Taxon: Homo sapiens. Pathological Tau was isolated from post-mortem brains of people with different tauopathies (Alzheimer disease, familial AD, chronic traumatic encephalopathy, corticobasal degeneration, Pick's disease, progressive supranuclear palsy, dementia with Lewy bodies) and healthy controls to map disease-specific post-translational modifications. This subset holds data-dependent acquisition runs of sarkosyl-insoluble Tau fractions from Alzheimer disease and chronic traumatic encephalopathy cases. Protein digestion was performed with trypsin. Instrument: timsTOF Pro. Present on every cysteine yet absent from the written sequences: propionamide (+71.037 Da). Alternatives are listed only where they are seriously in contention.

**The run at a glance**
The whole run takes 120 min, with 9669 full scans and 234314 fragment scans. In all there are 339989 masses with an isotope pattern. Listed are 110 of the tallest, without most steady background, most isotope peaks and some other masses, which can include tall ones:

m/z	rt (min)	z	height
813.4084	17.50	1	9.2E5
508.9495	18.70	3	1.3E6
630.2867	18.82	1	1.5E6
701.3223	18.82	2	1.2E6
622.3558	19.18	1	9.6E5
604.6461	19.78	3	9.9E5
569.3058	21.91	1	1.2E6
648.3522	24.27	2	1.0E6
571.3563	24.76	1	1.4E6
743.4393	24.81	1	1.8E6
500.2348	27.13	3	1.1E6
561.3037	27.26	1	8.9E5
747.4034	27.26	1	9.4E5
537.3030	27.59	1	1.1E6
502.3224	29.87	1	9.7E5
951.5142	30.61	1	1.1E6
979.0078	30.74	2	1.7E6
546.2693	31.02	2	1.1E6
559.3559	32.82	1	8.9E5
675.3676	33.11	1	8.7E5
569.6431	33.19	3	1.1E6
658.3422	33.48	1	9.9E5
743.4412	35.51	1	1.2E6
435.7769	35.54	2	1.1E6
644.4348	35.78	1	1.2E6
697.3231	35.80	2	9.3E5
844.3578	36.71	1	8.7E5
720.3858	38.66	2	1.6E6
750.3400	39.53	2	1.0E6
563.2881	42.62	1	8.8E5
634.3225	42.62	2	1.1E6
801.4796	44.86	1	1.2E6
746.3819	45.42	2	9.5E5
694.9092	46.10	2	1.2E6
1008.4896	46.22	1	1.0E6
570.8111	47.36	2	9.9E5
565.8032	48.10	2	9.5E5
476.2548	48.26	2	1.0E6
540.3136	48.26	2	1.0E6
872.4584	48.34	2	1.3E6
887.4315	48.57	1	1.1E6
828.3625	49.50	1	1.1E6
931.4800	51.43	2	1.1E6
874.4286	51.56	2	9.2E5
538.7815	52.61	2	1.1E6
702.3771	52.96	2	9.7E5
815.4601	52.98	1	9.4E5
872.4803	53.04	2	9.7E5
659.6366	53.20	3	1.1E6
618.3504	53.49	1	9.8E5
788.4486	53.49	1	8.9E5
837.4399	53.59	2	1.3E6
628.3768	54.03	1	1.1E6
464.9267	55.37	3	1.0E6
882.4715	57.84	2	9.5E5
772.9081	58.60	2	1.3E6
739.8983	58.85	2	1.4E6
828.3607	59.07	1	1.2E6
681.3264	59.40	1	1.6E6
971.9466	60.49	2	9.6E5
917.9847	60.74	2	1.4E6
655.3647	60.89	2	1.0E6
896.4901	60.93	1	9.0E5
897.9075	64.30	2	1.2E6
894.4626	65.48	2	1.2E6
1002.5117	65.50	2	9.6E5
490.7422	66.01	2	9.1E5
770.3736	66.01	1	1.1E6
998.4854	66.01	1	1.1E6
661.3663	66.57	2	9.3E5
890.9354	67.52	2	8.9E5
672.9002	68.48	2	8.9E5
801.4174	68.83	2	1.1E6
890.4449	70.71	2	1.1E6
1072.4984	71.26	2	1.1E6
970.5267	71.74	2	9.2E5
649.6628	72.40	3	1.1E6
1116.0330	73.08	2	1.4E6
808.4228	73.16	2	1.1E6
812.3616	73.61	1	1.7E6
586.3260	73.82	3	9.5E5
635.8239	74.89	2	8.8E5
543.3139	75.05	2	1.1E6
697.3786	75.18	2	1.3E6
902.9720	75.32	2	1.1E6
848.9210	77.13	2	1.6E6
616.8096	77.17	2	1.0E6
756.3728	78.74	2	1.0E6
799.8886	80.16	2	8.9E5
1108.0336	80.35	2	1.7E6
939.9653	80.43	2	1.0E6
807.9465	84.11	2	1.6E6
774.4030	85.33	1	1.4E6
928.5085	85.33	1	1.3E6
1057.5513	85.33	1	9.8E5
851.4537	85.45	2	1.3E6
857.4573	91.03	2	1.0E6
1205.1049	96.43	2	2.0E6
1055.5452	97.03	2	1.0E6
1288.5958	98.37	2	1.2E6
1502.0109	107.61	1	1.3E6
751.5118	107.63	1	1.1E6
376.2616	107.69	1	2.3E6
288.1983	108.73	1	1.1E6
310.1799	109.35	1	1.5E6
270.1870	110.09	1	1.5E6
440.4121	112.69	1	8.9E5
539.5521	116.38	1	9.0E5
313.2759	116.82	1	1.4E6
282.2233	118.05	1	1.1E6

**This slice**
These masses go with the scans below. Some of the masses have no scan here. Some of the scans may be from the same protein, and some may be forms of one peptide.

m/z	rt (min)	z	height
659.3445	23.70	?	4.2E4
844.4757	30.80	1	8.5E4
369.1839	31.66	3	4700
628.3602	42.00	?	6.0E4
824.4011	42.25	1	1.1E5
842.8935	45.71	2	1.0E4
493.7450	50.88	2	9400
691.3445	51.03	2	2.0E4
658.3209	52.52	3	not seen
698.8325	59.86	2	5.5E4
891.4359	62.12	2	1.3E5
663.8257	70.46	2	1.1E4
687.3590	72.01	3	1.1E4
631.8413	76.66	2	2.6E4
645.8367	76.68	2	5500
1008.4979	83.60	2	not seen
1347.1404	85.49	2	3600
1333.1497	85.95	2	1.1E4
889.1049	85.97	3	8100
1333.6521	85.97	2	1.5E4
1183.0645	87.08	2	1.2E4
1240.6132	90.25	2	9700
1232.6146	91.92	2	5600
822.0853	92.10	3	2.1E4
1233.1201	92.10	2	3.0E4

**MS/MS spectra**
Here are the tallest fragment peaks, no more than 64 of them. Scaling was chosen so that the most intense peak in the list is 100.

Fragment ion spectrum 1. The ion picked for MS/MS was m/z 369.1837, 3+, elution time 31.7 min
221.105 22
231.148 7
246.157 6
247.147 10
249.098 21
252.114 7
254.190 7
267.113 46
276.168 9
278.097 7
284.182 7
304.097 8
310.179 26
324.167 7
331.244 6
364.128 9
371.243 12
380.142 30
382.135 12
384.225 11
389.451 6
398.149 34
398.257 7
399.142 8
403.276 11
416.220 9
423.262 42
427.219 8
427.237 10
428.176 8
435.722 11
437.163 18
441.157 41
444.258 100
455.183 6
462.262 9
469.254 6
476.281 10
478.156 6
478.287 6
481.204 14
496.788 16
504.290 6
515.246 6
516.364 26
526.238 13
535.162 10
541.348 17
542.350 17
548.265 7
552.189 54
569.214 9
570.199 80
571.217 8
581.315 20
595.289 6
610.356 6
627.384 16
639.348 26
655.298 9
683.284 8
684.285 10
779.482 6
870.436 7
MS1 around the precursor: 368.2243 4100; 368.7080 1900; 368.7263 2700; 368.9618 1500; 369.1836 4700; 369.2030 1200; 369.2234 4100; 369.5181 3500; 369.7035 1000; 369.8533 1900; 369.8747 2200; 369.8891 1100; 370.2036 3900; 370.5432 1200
Annotated peaks:
310.179,y_2 +YK
423.262,y_3 +L
267.113,b_2 +EH
398.149,b_3 +M
570.199,b_5 +GD
683.284,b_6 +I
249.098,b_2-H2O
380.142,b_3-H2O
437.163,b_4-H2O
552.189,b_5-H2O
304.097,MGD internal
441.157,HMGD internal
ID: EHMGDILYK
Probability: 0.99
From: V-type proton ATPase catalytic subunit A (ATP6V1A, P38606)

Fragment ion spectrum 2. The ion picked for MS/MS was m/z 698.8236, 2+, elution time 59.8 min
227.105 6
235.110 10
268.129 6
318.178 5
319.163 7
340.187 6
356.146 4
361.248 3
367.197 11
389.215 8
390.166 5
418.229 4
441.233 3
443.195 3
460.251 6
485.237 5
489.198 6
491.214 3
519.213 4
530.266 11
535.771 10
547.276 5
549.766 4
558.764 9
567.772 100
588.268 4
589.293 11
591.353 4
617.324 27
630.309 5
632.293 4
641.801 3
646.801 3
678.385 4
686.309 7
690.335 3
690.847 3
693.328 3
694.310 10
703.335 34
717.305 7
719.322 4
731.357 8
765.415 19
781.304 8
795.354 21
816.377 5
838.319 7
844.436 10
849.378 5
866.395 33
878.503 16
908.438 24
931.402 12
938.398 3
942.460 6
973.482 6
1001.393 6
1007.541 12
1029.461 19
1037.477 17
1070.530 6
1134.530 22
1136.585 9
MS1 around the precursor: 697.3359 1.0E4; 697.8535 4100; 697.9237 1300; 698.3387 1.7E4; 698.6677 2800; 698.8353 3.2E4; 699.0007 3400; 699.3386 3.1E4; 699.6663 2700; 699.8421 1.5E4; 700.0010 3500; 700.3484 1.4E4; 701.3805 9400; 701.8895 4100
Annotated peaks:
319.163,y_3 +DGK
418.229,y_4 +V
547.276,y_5 +E
694.310,y_6 +M[Oxidation]
795.354,y_7 +T
908.438,y_8 +L
1037.477,y_9 +E
1134.530,y_10 +P
567.772,y_10(2+)
489.198,b_4
703.335,b_6 +LT
630.309,y_6-CH4SO
731.357,y_7-CH4SO
844.436,y_8-CH4SO
973.482,y_9-CH4SO
1070.530,y_10-CH4SO
535.771,y_10-CH4SO(2+)
558.764,y_10-H2O(2+)
632.293,y_11-H2O(2+)
235.110,a_2
227.105,PE internal
340.187,PEL internal
441.233,PELT internal
491.214,ELTM[Oxidation] internal
588.268,PELTM[Oxidation] internal
ID: DFPELTM[Oxidation]EVDGK
Probability: 0.99
From: V-type proton ATPase catalytic subunit A (ATP6V1A, P38606)

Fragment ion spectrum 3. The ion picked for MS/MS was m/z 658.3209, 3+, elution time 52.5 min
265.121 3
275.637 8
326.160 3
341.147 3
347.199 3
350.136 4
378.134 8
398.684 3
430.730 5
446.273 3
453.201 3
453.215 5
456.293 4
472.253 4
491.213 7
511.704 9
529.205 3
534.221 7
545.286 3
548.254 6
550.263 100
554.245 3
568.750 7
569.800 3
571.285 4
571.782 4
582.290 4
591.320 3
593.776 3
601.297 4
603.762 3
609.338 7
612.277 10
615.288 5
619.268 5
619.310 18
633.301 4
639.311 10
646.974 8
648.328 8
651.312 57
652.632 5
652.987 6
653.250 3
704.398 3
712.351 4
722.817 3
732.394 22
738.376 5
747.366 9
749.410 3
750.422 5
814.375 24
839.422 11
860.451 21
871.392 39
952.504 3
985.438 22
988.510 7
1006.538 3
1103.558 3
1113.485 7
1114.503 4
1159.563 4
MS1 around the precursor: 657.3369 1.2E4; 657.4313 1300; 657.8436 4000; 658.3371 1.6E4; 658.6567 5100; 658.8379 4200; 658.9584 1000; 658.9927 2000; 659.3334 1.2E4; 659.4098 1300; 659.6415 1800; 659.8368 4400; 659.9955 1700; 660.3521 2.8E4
Annotated peaks:
453.215,y_3 +YDR
550.263,y_4 +P
275.637,y_4(2+)
651.312,y_5 +T
326.160,y_5(2+)
814.375,y_6 +Y
871.392,y_7 +G
985.438,y_8 +N
1113.485,y_9 +Q
619.310,b_5
732.394,b_6 +L
860.451,b_7 +Q
430.730,b_7(2+)
988.510,b_8 +Q
1159.563,b_10 +NG
712.351,b_12(2+) +YT
633.301,y_5-H2O
398.684,y_6-H2O(2+)
548.254,y_9-H2O(2+)
612.277,y_10-H2O(2+)
601.297,b_5-H2O
571.285,b_10-H2O(2+)
571.782,b_10-NH3(2+)
704.398,a_6
491.213,DDFL internal
ID: IKDDFLQQNGYTPYDR
Probability: 0.99
From: V-type proton ATPase catalytic subunit A (ATP6V1A, P38606)

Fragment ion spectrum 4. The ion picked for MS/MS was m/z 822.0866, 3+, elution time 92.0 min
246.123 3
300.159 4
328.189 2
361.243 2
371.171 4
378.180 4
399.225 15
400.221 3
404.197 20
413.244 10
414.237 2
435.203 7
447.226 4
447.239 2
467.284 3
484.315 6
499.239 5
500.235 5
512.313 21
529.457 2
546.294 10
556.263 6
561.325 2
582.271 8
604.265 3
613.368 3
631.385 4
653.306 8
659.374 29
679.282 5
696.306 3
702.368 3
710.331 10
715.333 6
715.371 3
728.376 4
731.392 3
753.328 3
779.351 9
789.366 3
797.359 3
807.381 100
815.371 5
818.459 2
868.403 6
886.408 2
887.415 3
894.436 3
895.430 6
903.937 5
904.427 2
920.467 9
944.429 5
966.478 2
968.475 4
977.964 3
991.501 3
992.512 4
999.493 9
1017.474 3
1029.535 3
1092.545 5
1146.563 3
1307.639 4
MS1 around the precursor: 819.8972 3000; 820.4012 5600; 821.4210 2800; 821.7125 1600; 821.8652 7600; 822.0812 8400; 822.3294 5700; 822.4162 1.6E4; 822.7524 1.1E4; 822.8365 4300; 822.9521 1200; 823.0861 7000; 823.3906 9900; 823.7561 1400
Annotated peaks:
378.180,y_3 +CGK
435.203,y_4 +G
582.271,y_5 +F
653.306,y_6 +A
710.331,y_7 +G
807.381,y_8 +P
404.197,y_8(2+)
920.467,y_9 +I
991.501,y_10 +A
1092.545,y_11 +T
1307.639,y_14 +GGT
328.189,b_3 +VLD
399.225,b_4 +A
512.313,b_5 +L
659.374,b_6 +F
1029.535,b_9 +PCV
894.436,y_18-H2O(2+)
968.475,y_19-NH3(2+)
484.315,a_5
631.385,a_6
371.171,PCV internal
447.226,DALF internal
ID: VLDALFPCVQGGTTAIPGAFGCGK
Probability: 0.99
From: V-type proton ATPase catalytic subunit A (ATP6V1A, P38606)

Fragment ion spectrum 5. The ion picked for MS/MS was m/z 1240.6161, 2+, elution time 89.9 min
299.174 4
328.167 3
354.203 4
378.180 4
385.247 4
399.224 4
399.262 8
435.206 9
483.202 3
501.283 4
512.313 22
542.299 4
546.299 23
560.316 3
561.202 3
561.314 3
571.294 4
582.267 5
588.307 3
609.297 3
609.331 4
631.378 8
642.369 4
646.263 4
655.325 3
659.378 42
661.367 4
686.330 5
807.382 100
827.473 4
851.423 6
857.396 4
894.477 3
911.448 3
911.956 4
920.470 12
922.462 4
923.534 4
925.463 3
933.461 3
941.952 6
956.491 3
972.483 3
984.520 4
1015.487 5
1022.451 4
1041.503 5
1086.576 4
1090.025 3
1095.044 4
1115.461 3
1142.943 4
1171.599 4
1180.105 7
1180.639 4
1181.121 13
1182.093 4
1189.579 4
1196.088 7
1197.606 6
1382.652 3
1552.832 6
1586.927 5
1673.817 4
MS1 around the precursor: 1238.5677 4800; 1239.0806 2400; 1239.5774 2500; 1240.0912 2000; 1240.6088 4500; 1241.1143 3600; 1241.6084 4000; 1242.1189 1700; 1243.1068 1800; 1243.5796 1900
Annotated peaks:
378.180,y_3 +CGK
435.206,y_4 +G
582.267,y_5 +F
807.382,y_8 +PGA
920.470,y_9 +I
911.448,y_18(2+)
1041.503,y_20(2+) +LF
399.224,b_4
512.313,b_5 +L
659.378,b_6 +F
588.307,y_12-H2O(2+)
1182.093,y_23-H2O(2+)
631.378,a_6
911.956,y_18(2+)+i
ID: VLDALFP[Oxidation]CVQGGTTAIPGAFGCGK
Probability: 0.35
Next best: something else - 0.65
From: V-type proton ATPase catalytic subunit A (ATP6V1A, P38606), if the peptide is right

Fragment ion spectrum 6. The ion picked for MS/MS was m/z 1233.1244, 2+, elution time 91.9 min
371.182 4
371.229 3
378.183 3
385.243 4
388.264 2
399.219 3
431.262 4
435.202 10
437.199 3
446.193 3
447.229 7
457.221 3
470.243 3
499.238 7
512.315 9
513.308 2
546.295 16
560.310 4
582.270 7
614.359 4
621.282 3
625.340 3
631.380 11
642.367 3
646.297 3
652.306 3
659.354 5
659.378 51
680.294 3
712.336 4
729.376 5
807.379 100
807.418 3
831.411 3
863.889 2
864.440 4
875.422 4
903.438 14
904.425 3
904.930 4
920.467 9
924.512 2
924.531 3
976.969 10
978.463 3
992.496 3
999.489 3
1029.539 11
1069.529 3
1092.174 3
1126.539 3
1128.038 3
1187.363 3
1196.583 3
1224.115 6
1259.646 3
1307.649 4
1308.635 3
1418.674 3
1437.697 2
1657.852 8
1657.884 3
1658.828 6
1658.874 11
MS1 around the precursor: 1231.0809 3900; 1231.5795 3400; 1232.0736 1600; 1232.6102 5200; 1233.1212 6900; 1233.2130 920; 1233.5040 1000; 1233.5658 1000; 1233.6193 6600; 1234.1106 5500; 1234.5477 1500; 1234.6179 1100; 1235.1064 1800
Annotated peaks:
378.183,y_3 +CGK
435.202,y_4 +G
582.270,y_5 +F
807.379,y_8 +PGA
920.467,y_9 +I
1307.649,y_14
903.438,y_18(2+)
976.969,y_19(2+) +F
1126.539,y_22(2+) +DAL
399.219,b_4
512.315,b_5 +L
659.378,b_6 +F
1029.539,b_9 +PCV
1657.852,b_16
1418.674,y_15-NH3
371.229,a_4
631.380,a_6
1224.115,p-NH3(2+)
ID: VLDALFPCVQGGTTAIPGAFGCGK picked at isotope +1
Probability: 0.90
From: V-type proton ATPase catalytic subunit A (ATP6V1A, P38606)

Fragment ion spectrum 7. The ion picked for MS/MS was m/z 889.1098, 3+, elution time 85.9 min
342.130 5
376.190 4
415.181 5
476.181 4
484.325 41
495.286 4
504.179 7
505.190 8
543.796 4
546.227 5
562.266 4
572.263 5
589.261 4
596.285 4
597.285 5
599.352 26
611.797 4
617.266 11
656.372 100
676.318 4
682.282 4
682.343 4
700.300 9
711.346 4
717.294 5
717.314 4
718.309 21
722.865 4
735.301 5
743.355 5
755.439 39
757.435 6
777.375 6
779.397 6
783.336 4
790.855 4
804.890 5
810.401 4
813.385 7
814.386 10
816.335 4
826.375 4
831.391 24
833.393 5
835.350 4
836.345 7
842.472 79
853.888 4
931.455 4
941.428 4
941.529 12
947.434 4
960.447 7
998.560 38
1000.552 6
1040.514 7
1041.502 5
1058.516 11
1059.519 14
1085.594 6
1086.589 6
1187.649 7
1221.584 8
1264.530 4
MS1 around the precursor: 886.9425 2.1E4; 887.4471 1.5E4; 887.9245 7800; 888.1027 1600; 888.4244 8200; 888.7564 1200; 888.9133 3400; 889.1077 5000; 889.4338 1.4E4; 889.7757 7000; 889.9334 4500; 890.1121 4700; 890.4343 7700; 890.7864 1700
Annotated peaks:
484.325,y_4
599.352,y_5 +D
656.372,y_6 +G
755.439,y_7 +V
842.472,y_8 +S
941.529,y_9 +V
998.560,y_10 +G
1085.594,y_11 +S
722.865,y_14(2+) +EET
415.181,b_4
546.227,b_5 +M
617.266,b_6 +A
718.309,b_7 +T
831.391,b_8 +I
1058.516,b_10 +QV
1221.584,b_11 +Y
700.300,b_7-H2O
813.385,b_8-H2O
941.428,b_9-H2O
1040.514,b_10-H2O
1041.502,b_10-NH3
589.261,a_6
1059.519,b_10+i
1086.589,y_11+i
ID: LEGDMATIQVYEETSGVSVGDPVLR
Probability: 0.99
From: V-type proton ATPase catalytic subunit A (ATP6V1A, P38606)

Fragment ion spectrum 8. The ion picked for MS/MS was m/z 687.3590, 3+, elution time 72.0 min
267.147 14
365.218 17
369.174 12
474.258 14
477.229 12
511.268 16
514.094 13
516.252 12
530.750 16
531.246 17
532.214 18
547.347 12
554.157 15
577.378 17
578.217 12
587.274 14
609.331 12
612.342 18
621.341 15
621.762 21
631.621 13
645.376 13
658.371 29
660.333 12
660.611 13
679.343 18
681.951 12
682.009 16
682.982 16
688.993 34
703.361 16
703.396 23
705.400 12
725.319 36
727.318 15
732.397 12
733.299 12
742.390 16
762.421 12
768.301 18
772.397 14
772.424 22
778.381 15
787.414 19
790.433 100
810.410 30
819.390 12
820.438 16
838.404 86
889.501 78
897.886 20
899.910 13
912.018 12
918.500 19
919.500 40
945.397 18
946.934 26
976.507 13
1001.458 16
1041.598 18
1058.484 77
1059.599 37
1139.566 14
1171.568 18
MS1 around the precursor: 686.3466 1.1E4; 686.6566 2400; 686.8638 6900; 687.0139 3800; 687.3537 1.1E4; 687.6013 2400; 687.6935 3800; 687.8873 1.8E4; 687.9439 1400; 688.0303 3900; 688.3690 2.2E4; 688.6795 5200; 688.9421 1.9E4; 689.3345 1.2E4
Annotated peaks:
703.396,y_6
790.433,y_7 +S
889.501,y_8 +V
1059.599,y_10 +GI
725.319,b_8
838.404,b_9 +I
1001.458,b_10 +Y
1058.484,b_11 +G
1171.568,b_12 +I
679.343,b_14(2+) +VS
772.424,y_7-H2O
1041.598,y_10-H2O
810.410,a_9
ID: GSHITGGDIYGIVSENSLIK
Probability: 0.90
From: V-type proton ATPase catalytic subunit A (ATP6V1A, P38606)

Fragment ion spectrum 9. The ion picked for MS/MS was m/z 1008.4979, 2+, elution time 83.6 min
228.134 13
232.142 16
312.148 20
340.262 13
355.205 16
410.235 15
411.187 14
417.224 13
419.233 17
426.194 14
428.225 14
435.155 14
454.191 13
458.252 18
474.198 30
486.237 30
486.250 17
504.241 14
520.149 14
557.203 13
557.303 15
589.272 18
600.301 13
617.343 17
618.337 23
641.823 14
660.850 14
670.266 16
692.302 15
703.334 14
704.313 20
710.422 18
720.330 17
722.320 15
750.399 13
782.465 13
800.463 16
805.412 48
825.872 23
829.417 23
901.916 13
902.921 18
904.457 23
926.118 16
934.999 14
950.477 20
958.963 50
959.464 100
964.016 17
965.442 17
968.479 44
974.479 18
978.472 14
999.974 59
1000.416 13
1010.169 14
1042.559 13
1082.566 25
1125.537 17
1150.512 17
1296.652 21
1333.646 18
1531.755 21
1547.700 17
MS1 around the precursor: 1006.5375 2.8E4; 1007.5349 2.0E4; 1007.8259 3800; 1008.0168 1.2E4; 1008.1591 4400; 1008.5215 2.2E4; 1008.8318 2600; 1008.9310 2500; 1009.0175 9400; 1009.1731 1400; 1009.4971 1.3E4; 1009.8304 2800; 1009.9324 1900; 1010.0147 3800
Annotated peaks:
232.142,y_2 +GR
417.224,y_4 +GQ
617.343,y_6 +LS
805.412,y_8 +ST
968.479,y_9 +Y
1296.652,y_12 +TNI
958.963,y_18(2+)
486.237,b_5
720.330,b_7 +SF
600.301,y_6-NH3
950.477,y_9-H2O
901.916,y_17-NH3(2+)
999.974,p-NH3(2+)
474.198,PTGMS internal
959.464,y_18(2+)+i
ID: VPTGMSFTNIYSTLSGQGR
Probability: 0.90
From: Kin of IRRE-like protein 3 (KIRREL3, Q8IZU9)

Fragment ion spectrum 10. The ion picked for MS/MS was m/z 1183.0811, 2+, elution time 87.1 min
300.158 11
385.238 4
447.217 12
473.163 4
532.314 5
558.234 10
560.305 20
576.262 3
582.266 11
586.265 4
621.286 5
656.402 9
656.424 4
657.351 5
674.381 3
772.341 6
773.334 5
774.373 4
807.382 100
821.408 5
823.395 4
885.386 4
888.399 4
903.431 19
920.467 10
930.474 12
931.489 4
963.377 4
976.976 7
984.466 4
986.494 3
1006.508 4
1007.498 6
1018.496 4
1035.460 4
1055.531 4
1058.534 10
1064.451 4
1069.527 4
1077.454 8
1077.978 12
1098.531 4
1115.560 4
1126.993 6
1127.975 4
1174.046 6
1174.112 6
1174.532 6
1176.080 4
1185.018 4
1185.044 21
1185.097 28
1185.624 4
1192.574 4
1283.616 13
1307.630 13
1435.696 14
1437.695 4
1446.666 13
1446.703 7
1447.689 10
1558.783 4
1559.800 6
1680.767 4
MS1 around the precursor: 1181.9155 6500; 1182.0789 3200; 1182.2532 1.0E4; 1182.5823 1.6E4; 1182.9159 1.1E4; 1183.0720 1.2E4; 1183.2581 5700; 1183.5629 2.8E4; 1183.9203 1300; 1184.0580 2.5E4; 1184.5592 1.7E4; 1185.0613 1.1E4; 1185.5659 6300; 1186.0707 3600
Relative to scan 4, this peptide measures about 99.09 Da lighter. Recurring here: scan 4's y_5, y_8, y_9 and y_14.
Annotated peaks:
582.266,y_5
807.382,y_8 +PGA
920.467,y_9 +I
1307.630,y_14
1435.696,y_15 +Q
903.431,y_18(2+) +PCV
976.976,y_19(2+) +F
300.158,b_3 +LDA
560.305,b_5 +LF
657.351,b_6 +P
930.474,b_8 +CV
1058.534,b_9 +Q
1115.560,b_10 +G
1558.783,b_15
1098.531,b_10-NH3
532.314,a_5
ID: LDALFPCVQGGTTAIPGAFGCGK
Probability: 0.90
From: V-type proton ATPase catalytic subunit A (ATP6V1A, P38606)

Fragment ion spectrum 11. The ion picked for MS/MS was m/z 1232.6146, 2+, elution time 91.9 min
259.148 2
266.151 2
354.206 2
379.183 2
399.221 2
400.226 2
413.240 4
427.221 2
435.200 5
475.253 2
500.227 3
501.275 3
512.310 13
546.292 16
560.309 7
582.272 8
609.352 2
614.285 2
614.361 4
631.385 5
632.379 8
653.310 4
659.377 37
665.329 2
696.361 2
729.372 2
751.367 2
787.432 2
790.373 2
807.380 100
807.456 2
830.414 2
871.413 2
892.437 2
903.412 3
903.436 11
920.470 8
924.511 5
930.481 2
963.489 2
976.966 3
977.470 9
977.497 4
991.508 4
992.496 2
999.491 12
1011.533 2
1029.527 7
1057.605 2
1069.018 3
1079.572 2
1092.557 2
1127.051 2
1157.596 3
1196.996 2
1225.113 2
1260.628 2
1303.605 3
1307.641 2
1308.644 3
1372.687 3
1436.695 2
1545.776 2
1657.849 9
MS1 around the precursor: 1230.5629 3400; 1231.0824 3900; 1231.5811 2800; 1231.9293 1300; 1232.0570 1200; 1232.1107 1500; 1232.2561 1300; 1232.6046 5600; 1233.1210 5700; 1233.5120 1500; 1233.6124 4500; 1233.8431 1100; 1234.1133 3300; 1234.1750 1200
The same neutral mass as scan 4, at another charge and at about the same time. The peaks in common include that scan's y_4, y_5, y_6, y_8, y_9, y_10, y_11 and y_14.
Annotated peaks:
435.200,y_4
582.272,y_5 +F
653.310,y_6 +A
807.380,y_8 +PG
920.470,y_9 +I
991.508,y_10 +A
1092.557,y_11 +T
1307.641,y_14 +GGT
903.436,y_18(2+)
976.966,y_19(2+) +F
1069.018,y_21(2+) +AL
399.221,b_4
512.310,b_5 +L
659.377,b_6 +F
930.481,b_8 +PC
1029.527,b_9 +V
1157.596,b_10 +Q
1372.687,b_13 +GGT
1657.849,b_16 +TAI
1011.533,b_9-H2O
631.385,a_6
413.240,LDAL internal
1308.644,y_14+i
ID: VLDALFPCVQGGTTAIPGAFGCGK
Probability: 0.99
From: V-type proton ATPase catalytic subunit A (ATP6V1A, P38606)

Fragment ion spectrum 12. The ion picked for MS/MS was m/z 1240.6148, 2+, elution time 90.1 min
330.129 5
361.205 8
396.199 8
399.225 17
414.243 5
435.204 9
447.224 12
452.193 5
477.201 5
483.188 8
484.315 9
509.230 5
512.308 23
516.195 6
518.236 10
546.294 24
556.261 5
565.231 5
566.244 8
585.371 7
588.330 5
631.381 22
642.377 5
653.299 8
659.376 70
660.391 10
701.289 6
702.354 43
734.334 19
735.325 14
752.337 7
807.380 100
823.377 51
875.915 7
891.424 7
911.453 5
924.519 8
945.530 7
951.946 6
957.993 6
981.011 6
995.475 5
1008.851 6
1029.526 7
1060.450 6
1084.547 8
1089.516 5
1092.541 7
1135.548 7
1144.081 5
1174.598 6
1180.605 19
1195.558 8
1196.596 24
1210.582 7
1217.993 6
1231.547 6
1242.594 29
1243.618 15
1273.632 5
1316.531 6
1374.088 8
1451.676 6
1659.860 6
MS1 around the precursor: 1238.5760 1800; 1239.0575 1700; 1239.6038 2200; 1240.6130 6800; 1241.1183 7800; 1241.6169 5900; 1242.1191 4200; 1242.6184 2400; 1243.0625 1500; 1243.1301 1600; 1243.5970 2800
Annotated peaks: no assignments
ID: unidentified

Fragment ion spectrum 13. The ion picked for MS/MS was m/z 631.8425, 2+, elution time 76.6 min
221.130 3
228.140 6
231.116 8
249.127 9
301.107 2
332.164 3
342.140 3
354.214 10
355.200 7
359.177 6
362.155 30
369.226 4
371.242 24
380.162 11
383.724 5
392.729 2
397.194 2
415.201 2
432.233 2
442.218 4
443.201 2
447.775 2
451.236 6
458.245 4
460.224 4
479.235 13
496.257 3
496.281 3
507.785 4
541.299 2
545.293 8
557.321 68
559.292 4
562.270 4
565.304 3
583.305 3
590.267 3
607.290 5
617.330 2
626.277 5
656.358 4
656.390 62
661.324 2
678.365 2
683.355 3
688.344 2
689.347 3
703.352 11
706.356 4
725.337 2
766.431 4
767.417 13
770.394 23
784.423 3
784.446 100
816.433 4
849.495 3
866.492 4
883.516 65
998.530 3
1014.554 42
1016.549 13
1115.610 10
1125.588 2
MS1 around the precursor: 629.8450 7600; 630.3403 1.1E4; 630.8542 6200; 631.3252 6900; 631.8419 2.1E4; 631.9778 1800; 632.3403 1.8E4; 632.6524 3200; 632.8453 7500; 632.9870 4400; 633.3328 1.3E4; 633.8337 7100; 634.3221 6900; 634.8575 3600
Annotated peaks:
371.242,y_3 +PVR
557.321,y_4 +W
656.390,y_5 +V
784.446,y_6 +Q
392.729,y_6(2+)
883.516,y_7 +V
1014.554,y_8 +M
507.785,y_8(2+)
1115.610,y_9 +T
249.127,b_2 +FT
380.162,b_3 +M
479.235,b_4 +V
607.290,b_5 +Q
706.356,b_6 +V
354.214,y_3-NH3
767.417,y_6-NH3
866.492,y_7-NH3
231.116,b_2-H2O
362.155,b_3-H2O
590.267,b_5-NH3
688.344,b_6-H2O
221.130,a_2
451.236,a_4
678.365,a_6
332.164,TMV internal
359.177,MVQ internal
458.245,MVQV internal
460.224,TMVQ internal
ID: FTMVQVWPVR
Probability: 0.99
From: V-type proton ATPase catalytic subunit A (ATP6V1A, P38606)

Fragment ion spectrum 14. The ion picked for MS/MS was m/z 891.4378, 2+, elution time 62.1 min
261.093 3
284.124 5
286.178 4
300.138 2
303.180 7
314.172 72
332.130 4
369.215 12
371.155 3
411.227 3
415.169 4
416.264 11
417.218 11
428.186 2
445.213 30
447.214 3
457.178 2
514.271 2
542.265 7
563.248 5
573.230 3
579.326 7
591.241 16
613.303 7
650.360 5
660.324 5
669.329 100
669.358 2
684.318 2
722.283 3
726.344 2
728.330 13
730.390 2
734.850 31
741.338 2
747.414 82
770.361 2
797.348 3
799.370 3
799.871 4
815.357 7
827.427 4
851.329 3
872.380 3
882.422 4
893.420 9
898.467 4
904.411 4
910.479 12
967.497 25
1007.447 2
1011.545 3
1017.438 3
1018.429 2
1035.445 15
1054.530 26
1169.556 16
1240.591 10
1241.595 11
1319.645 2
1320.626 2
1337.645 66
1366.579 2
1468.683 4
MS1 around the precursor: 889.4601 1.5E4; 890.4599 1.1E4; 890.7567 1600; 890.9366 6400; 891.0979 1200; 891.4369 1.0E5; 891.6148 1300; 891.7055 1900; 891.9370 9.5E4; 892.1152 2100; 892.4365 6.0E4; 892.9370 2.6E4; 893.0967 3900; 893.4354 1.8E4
Annotated peaks:
303.180,y_3 +GAR
416.264,y_4 +L
579.326,y_5 +Y
650.360,y_6 +A
747.414,y_7 +P
910.479,y_8 +Y
967.497,y_9 +G
1054.530,y_10 +S
1169.556,y_11 +D
1240.591,y_12 +A
1337.645,y_13 +P
669.329,y_13(2+)
1468.683,y_14 +M
734.850,y_14(2+)
799.370,y_15(2+) +E
314.172,b_3 +LAE
445.213,b_4 +M
542.265,b_5 +P
613.303,b_6 +A
728.330,b_7 +D
815.357,b_8 +S
872.380,b_9 +G
1035.445,b_10 +Y
1366.579,b_13 +PAY
730.390,y_7-NH3
1319.645,y_13-H2O
1320.626,y_13-NH3
660.324,y_13-H2O(2+)
726.344,y_14-NH3(2+)
797.348,b_8-H2O
1017.438,b_10-H2O
286.178,a_3
417.218,a_4
514.271,a_5
1007.447,a_10
882.422,p-H2O(2+)
261.093,EM internal
284.124,PAD internal
300.138,MPA internal
332.130,AEM internal
371.155,PADS internal
591.241,PADSGY internal
799.871,y_15(2+)+i
1241.595,y_12+i
ID: LAEMPADSGYPAYLGAR
Probability: 0.99
From: V-type proton ATPase catalytic subunit A (ATP6V1A, P38606)

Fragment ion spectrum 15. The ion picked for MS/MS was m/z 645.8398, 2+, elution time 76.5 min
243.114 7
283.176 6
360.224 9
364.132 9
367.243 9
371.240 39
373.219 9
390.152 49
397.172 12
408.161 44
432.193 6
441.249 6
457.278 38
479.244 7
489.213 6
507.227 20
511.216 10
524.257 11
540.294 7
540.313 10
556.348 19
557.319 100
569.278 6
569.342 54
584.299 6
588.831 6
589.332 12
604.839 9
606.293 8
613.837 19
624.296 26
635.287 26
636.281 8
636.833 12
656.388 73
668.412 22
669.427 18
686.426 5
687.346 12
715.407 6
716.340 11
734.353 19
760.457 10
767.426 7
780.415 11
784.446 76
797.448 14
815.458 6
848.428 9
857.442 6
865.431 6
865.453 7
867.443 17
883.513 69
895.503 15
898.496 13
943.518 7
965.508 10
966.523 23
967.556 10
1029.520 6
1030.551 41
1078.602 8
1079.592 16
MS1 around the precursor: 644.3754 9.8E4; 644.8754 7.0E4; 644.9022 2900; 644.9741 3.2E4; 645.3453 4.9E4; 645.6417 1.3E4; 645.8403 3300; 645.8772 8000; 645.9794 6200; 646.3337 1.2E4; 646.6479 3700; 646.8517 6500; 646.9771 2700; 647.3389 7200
Against scan 13, this peptide measures about 27.99 Da heavier. The peaks in common include that scan's y_3, y_4, y_5, y_6 and y_7. Shifted by that mass: that scan's b_3 to 408.161, b_4 to 507.227, b_5 to 635.287, b_6 to 734.353.
Annotated peaks:
371.240,y_3 +PVR
557.319,y_4 +W
656.388,y_5 +V
784.446,y_6 +Q
883.513,y_7 +V
408.161,b_3 +[Formyl]-FTM
507.227,b_4 +V
635.287,b_5 +Q
734.353,b_6 +V
540.294,y_4-NH3
767.426,y_6-NH3
390.152,b_3-H2O
489.213,b_4-H2O
716.340,b_6-H2O
636.833,p-H2O(2+)
ID: [Formyl]-FTMVQVWPVR
Probability: 0.60
Next best: FT[Formyl]MVQVWPVR - 0.05; something else - 0.35
The peaks do not settle the modification site.
From: V-type proton ATPase catalytic subunit A (ATP6V1A, P38606), if the peptide is right

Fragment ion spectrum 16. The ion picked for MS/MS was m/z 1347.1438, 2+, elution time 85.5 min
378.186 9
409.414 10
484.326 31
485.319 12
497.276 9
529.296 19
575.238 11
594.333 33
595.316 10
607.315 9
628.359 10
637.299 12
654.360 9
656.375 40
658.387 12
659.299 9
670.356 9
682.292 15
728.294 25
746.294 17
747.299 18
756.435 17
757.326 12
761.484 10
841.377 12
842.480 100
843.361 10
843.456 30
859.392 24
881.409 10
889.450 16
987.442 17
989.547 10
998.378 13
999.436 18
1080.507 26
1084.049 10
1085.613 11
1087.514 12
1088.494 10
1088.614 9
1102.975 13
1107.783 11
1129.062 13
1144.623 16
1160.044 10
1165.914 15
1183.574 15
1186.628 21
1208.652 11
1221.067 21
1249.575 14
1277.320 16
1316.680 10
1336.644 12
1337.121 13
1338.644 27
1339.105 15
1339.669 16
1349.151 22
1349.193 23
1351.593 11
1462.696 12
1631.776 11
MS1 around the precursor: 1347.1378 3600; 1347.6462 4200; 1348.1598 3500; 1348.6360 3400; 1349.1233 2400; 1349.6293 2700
Annotated peaks:
484.326,y_4
656.375,y_6 +GD
842.480,y_8 +SV
1085.613,y_11 +SGV
1186.628,y_12 +T
1183.574,y_22(2+)
746.294,b_7
859.392,b_8 +I
987.442,b_9 +Q
1249.575,b_11 +VY
728.294,b_7-H2O
841.377,b_8-H2O
1338.644,p-NH3(2+)
ID: [Formyl]-LEGDMATIQVYEETSGVSVGDPVLR
Probability: 0.35
Next best: something else - 0.65
From: V-type proton ATPase catalytic subunit A (ATP6V1A, P38606), if the peptide is right

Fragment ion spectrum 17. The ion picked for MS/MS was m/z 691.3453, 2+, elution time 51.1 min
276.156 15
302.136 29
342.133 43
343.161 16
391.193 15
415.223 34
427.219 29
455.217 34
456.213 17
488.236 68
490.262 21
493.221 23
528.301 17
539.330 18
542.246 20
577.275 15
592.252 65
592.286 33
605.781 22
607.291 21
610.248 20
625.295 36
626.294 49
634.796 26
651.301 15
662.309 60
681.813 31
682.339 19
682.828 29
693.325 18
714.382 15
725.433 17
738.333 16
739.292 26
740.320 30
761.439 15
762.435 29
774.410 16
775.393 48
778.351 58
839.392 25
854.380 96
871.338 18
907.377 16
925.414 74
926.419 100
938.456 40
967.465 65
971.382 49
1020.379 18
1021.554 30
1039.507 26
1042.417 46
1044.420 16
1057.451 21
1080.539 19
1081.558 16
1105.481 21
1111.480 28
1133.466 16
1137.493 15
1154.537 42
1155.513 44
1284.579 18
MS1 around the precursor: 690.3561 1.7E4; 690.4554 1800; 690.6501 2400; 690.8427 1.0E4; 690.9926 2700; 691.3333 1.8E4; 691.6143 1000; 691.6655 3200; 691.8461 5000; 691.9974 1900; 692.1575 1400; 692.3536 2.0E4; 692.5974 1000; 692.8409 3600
Annotated peaks:
592.252,y_5
854.380,y_7 +YV
967.465,y_8 +I
1080.539,y_9 +I
302.136,b_3 +SDV
415.223,b_4 +I
528.301,b_5 +I
682.339,p-H2O(2+)
682.828,p-NH3(2+)
ID: SDVIIYVGCGER
Probability: 0.70
Next best: something else - 0.30
From: V-type proton ATPase catalytic subunit A (ATP6V1A, P38606), if the peptide is right

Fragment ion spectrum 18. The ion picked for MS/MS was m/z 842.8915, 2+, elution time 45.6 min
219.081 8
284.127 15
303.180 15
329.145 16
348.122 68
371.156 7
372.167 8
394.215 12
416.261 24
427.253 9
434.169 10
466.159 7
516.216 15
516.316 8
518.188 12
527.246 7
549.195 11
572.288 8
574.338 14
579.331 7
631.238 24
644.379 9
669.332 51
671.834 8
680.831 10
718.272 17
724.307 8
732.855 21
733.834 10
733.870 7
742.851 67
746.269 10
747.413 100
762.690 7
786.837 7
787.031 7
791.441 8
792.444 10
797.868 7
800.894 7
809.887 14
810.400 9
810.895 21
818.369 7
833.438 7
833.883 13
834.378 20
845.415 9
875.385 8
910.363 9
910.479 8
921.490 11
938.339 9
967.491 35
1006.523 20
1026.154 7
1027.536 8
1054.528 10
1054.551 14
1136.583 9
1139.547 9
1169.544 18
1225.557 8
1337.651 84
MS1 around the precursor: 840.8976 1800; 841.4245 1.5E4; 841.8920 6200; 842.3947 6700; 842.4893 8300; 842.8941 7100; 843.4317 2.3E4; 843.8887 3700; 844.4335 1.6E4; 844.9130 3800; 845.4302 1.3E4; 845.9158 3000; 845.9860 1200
Compared with scan 14, this peptide measures about 97.09 Da lighter. The peaks in common include scan 14's y_5, y_7, y_8, y_9, y_10, y_11, y_13 and y_13(2+). Moved by the same mass: scan 14's b_4 to 348.122 (b_3 here), b_6 to 516.216 (b_5 here), b_7 to 631.238 (b_6 here), b_8 to 718.272 (b_7 here), b_10 to 938.339 (b_9 here).
Annotated peaks:
303.180,y_3 +GAR
416.261,y_4 +L
579.331,y_5 +Y
747.413,y_7 +PA
910.479,y_8 +Y
967.491,y_9 +G
1054.528,y_10 +S
1169.544,y_11 +D
1337.651,y_13 +PA
669.332,y_13(2+)
742.851,y_14(2+) +M[Oxidation]
348.122,b_3 +AEM[Oxidation]
516.216,b_5 +PA
631.238,b_6 +D
718.272,b_7 +S
938.339,b_9 +GY
733.834,y_14-H2O(2+)
284.127,b_3-CH4SO
910.363,a_9
833.883,p-H2O(2+)
834.378,p-NH3(2+)
371.156,PADS internal
ID: AEM[Oxidation]PADSGYPAYLGAR
Probability: 0.99
From: V-type proton ATPase catalytic subunit A (ATP6V1A, P38606)

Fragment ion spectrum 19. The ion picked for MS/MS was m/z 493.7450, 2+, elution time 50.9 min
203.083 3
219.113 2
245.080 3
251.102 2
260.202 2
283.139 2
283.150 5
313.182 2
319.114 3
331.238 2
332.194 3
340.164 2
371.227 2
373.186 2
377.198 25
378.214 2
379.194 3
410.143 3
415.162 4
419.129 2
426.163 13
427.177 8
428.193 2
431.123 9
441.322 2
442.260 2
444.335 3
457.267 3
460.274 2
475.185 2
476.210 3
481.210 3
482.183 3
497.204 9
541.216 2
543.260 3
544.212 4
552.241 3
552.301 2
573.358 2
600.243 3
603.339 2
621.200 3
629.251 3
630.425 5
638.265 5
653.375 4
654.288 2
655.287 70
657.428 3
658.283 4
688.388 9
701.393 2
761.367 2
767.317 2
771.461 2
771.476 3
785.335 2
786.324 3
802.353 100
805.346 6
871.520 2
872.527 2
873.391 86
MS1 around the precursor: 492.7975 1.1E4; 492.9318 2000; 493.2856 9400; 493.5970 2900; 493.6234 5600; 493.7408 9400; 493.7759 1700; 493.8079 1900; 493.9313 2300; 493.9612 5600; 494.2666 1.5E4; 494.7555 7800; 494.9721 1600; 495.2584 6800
Annotated peaks:
377.198,y_3 +MAR
655.287,y_5 +YD
802.353,y_6 +F
873.391,y_7 +A
332.194,b_3 +IAF
638.265,y_5-NH3
785.335,y_6-NH3
428.193,y_7-H2O(2+)
203.083,MA internal
219.113,AF internal
426.163,FYD internal
497.204,AFYD internal
ID: IAFYDMAR
Probability: 0.95
From: V-type proton ATPase catalytic subunit A (ATP6V1A, P38606)

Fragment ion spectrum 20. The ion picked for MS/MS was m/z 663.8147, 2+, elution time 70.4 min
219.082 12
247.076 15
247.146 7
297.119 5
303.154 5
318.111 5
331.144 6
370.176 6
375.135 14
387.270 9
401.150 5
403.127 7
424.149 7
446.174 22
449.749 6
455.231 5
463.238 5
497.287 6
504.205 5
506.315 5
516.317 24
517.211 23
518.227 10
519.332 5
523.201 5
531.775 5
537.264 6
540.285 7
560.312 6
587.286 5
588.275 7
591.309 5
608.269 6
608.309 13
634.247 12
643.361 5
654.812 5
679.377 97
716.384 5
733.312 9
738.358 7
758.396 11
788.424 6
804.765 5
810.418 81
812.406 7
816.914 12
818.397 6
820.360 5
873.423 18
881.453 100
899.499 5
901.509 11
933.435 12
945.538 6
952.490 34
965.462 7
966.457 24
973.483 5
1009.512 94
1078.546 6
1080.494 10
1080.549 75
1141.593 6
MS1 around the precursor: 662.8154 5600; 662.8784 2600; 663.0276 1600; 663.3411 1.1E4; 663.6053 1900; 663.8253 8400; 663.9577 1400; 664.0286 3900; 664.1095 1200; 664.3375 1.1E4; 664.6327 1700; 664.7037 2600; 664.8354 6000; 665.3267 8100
Annotated peaks:
387.270,y_3 +LVR
516.317,y_4 +E
679.377,y_5 +Y
810.418,y_6 +M
881.453,y_7 +A
952.490,y_8 +A
1009.512,y_9 +G
1080.549,y_10 +A
247.076,b_2 +DM
318.111,b_3 +A
375.135,b_4 +G
446.174,b_5 +A
517.211,b_6 +A
531.775,y_10-H2O(2+)
219.082,a_2
654.812,p-H2O(2+)
331.144,MAGA internal
ID: DMAGAAMYELVR
Probability: 0.99
From: V-type proton ATPase catalytic subunit A (ATP6V1A, P38606)

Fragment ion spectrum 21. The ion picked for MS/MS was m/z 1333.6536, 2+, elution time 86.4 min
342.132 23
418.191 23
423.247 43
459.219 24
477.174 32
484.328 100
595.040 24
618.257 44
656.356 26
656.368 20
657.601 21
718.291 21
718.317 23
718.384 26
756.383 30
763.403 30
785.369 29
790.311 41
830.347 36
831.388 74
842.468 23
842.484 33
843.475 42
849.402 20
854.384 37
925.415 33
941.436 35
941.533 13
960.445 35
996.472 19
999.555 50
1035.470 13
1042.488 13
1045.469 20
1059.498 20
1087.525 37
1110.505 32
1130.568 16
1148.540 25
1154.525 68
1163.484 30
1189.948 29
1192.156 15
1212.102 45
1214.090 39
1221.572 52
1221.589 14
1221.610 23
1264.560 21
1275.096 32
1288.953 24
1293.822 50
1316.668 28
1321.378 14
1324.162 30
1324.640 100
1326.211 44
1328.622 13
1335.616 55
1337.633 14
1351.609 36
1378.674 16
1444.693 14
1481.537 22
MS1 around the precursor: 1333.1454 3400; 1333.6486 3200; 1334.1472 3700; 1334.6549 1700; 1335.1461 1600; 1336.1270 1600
Annotated peaks:
484.328,y_4
656.368,y_6 +GD
842.468,y_8 +SV
941.533,y_9 +V
718.317,b_7
831.388,b_8 +I
960.445,b_9 +Q[Deamidated]
1059.498,b_10 +V
1351.609,b_12 +YE
1042.488,b_10-NH3
1324.640,p-H2O(2+)
ID: LEGDMATIQ[Deamidated]VYEETSGVSVGDPVLR
Probability: 0.45
Next best: LEGDMATIQVYEETSGVSVGDPVLR picked at isotope +1 - 0.05; something else - 0.50
The extra dalton could be deamidation or an isotope peak.
From: V-type proton ATPase catalytic subunit A (ATP6V1A, P38606), if the peptide is right

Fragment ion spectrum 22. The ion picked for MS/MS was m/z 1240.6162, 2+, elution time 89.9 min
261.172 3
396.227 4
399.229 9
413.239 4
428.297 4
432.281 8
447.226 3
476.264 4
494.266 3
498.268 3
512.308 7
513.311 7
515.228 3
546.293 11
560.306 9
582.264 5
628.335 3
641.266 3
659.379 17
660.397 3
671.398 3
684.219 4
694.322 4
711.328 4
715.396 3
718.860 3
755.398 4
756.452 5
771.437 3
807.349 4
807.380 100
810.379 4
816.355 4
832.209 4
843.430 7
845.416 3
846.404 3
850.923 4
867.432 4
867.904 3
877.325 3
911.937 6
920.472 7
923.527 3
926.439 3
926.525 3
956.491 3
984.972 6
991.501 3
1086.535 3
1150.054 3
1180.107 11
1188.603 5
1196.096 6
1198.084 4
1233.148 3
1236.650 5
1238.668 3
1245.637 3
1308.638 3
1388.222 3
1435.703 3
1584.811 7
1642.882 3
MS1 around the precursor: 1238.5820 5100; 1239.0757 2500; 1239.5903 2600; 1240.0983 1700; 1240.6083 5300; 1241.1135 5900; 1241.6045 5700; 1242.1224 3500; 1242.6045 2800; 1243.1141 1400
Annotated peaks:
582.264,y_5
807.380,y_8 +PGA
920.472,y_9 +I
991.501,y_10 +A
1435.703,y_15
984.972,y_19(2+)
399.229,b_4
512.308,b_5 +L
659.379,b_6 +F
846.404,y_17-NH3(2+)
413.239,LDAL internal
447.226,DALF internal
515.228,P[Oxidation]CVQ internal
ID: VLDALFP[Oxidation]CVQGGTTAIPGAFGCGK
Probability: 0.40
Next best: something else - 0.60
From: V-type proton ATPase catalytic subunit A (ATP6V1A, P38606), if the peptide is right

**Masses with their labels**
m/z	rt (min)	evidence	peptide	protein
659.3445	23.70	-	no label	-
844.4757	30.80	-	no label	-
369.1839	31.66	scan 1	EHMGDILYK	ATP6V1A
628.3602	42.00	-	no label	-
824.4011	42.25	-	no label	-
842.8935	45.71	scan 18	AEM[Oxidation]PADSGYPAYLGAR	ATP6V1A
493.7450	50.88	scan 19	IAFYDMAR	ATP6V1A
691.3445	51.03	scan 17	SDVIIYVGCGER (uncertain)	ATP6V1A, if the peptide is right
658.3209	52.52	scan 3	IKDDFLQQNGYTPYDR	ATP6V1A
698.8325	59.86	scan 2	DFPELTM[Oxidation]EVDGK	ATP6V1A
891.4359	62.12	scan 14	LAEMPADSGYPAYLGAR	ATP6V1A
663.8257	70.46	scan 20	DMAGAAMYELVR	ATP6V1A
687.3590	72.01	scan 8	GSHITGGDIYGIVSENSLIK	ATP6V1A
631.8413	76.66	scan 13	FTMVQVWPVR	ATP6V1A
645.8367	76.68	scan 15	[Formyl]-FTMVQVWPVR (uncertain)	ATP6V1A, if the peptide is right
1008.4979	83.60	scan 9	VPTGMSFTNIYSTLSGQGR	KIRREL3
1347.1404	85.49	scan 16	[Formyl]-LEGDMATIQVYEETSGVSVGDPVLR (only a guess)	ATP6V1A, if the peptide is right
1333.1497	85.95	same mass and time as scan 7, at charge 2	LEGDMATIQVYEETSGVSVGDPVLR	ATP6V1A
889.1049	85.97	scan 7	LEGDMATIQVYEETSGVSVGDPVLR	ATP6V1A
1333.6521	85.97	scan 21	LEGDMATIQ[Deamidated]VYEETSGVSVGDPVLR (only a guess)	ATP6V1A, if the peptide is right
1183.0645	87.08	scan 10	LDALFPCVQGGTTAIPGAFGCGK	ATP6V1A
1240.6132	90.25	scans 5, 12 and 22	VLDALFP[Oxidation]CVQGGTTAIPGAFGCGK (only a guess)	ATP6V1A, if the peptide is right
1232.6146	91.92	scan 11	VLDALFPCVQGGTTAIPGAFGCGK	ATP6V1A
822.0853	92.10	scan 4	VLDALFPCVQGGTTAIPGAFGCGK	ATP6V1A
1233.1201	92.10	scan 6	VLDALFPCVQGGTTAIPGAFGCGK picked at isotope +1	ATP6V1A

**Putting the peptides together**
- Scans 1, 2, 3, 4, 6, 7, 8, 10, 11, 13, 14, 18, 19 and 20: 12 peptides of V-type proton ATPase catalytic subunit A (ATP6V1A, P38606). These scans cover residues 33-44, 57-81, 144-163, 203-212, 233-256, 290-301, 365-381, 515-530, 545-552 and 572-580 of its 617 residues. Scans 5, 15, 16, 17, 21 and 22 may belong here too.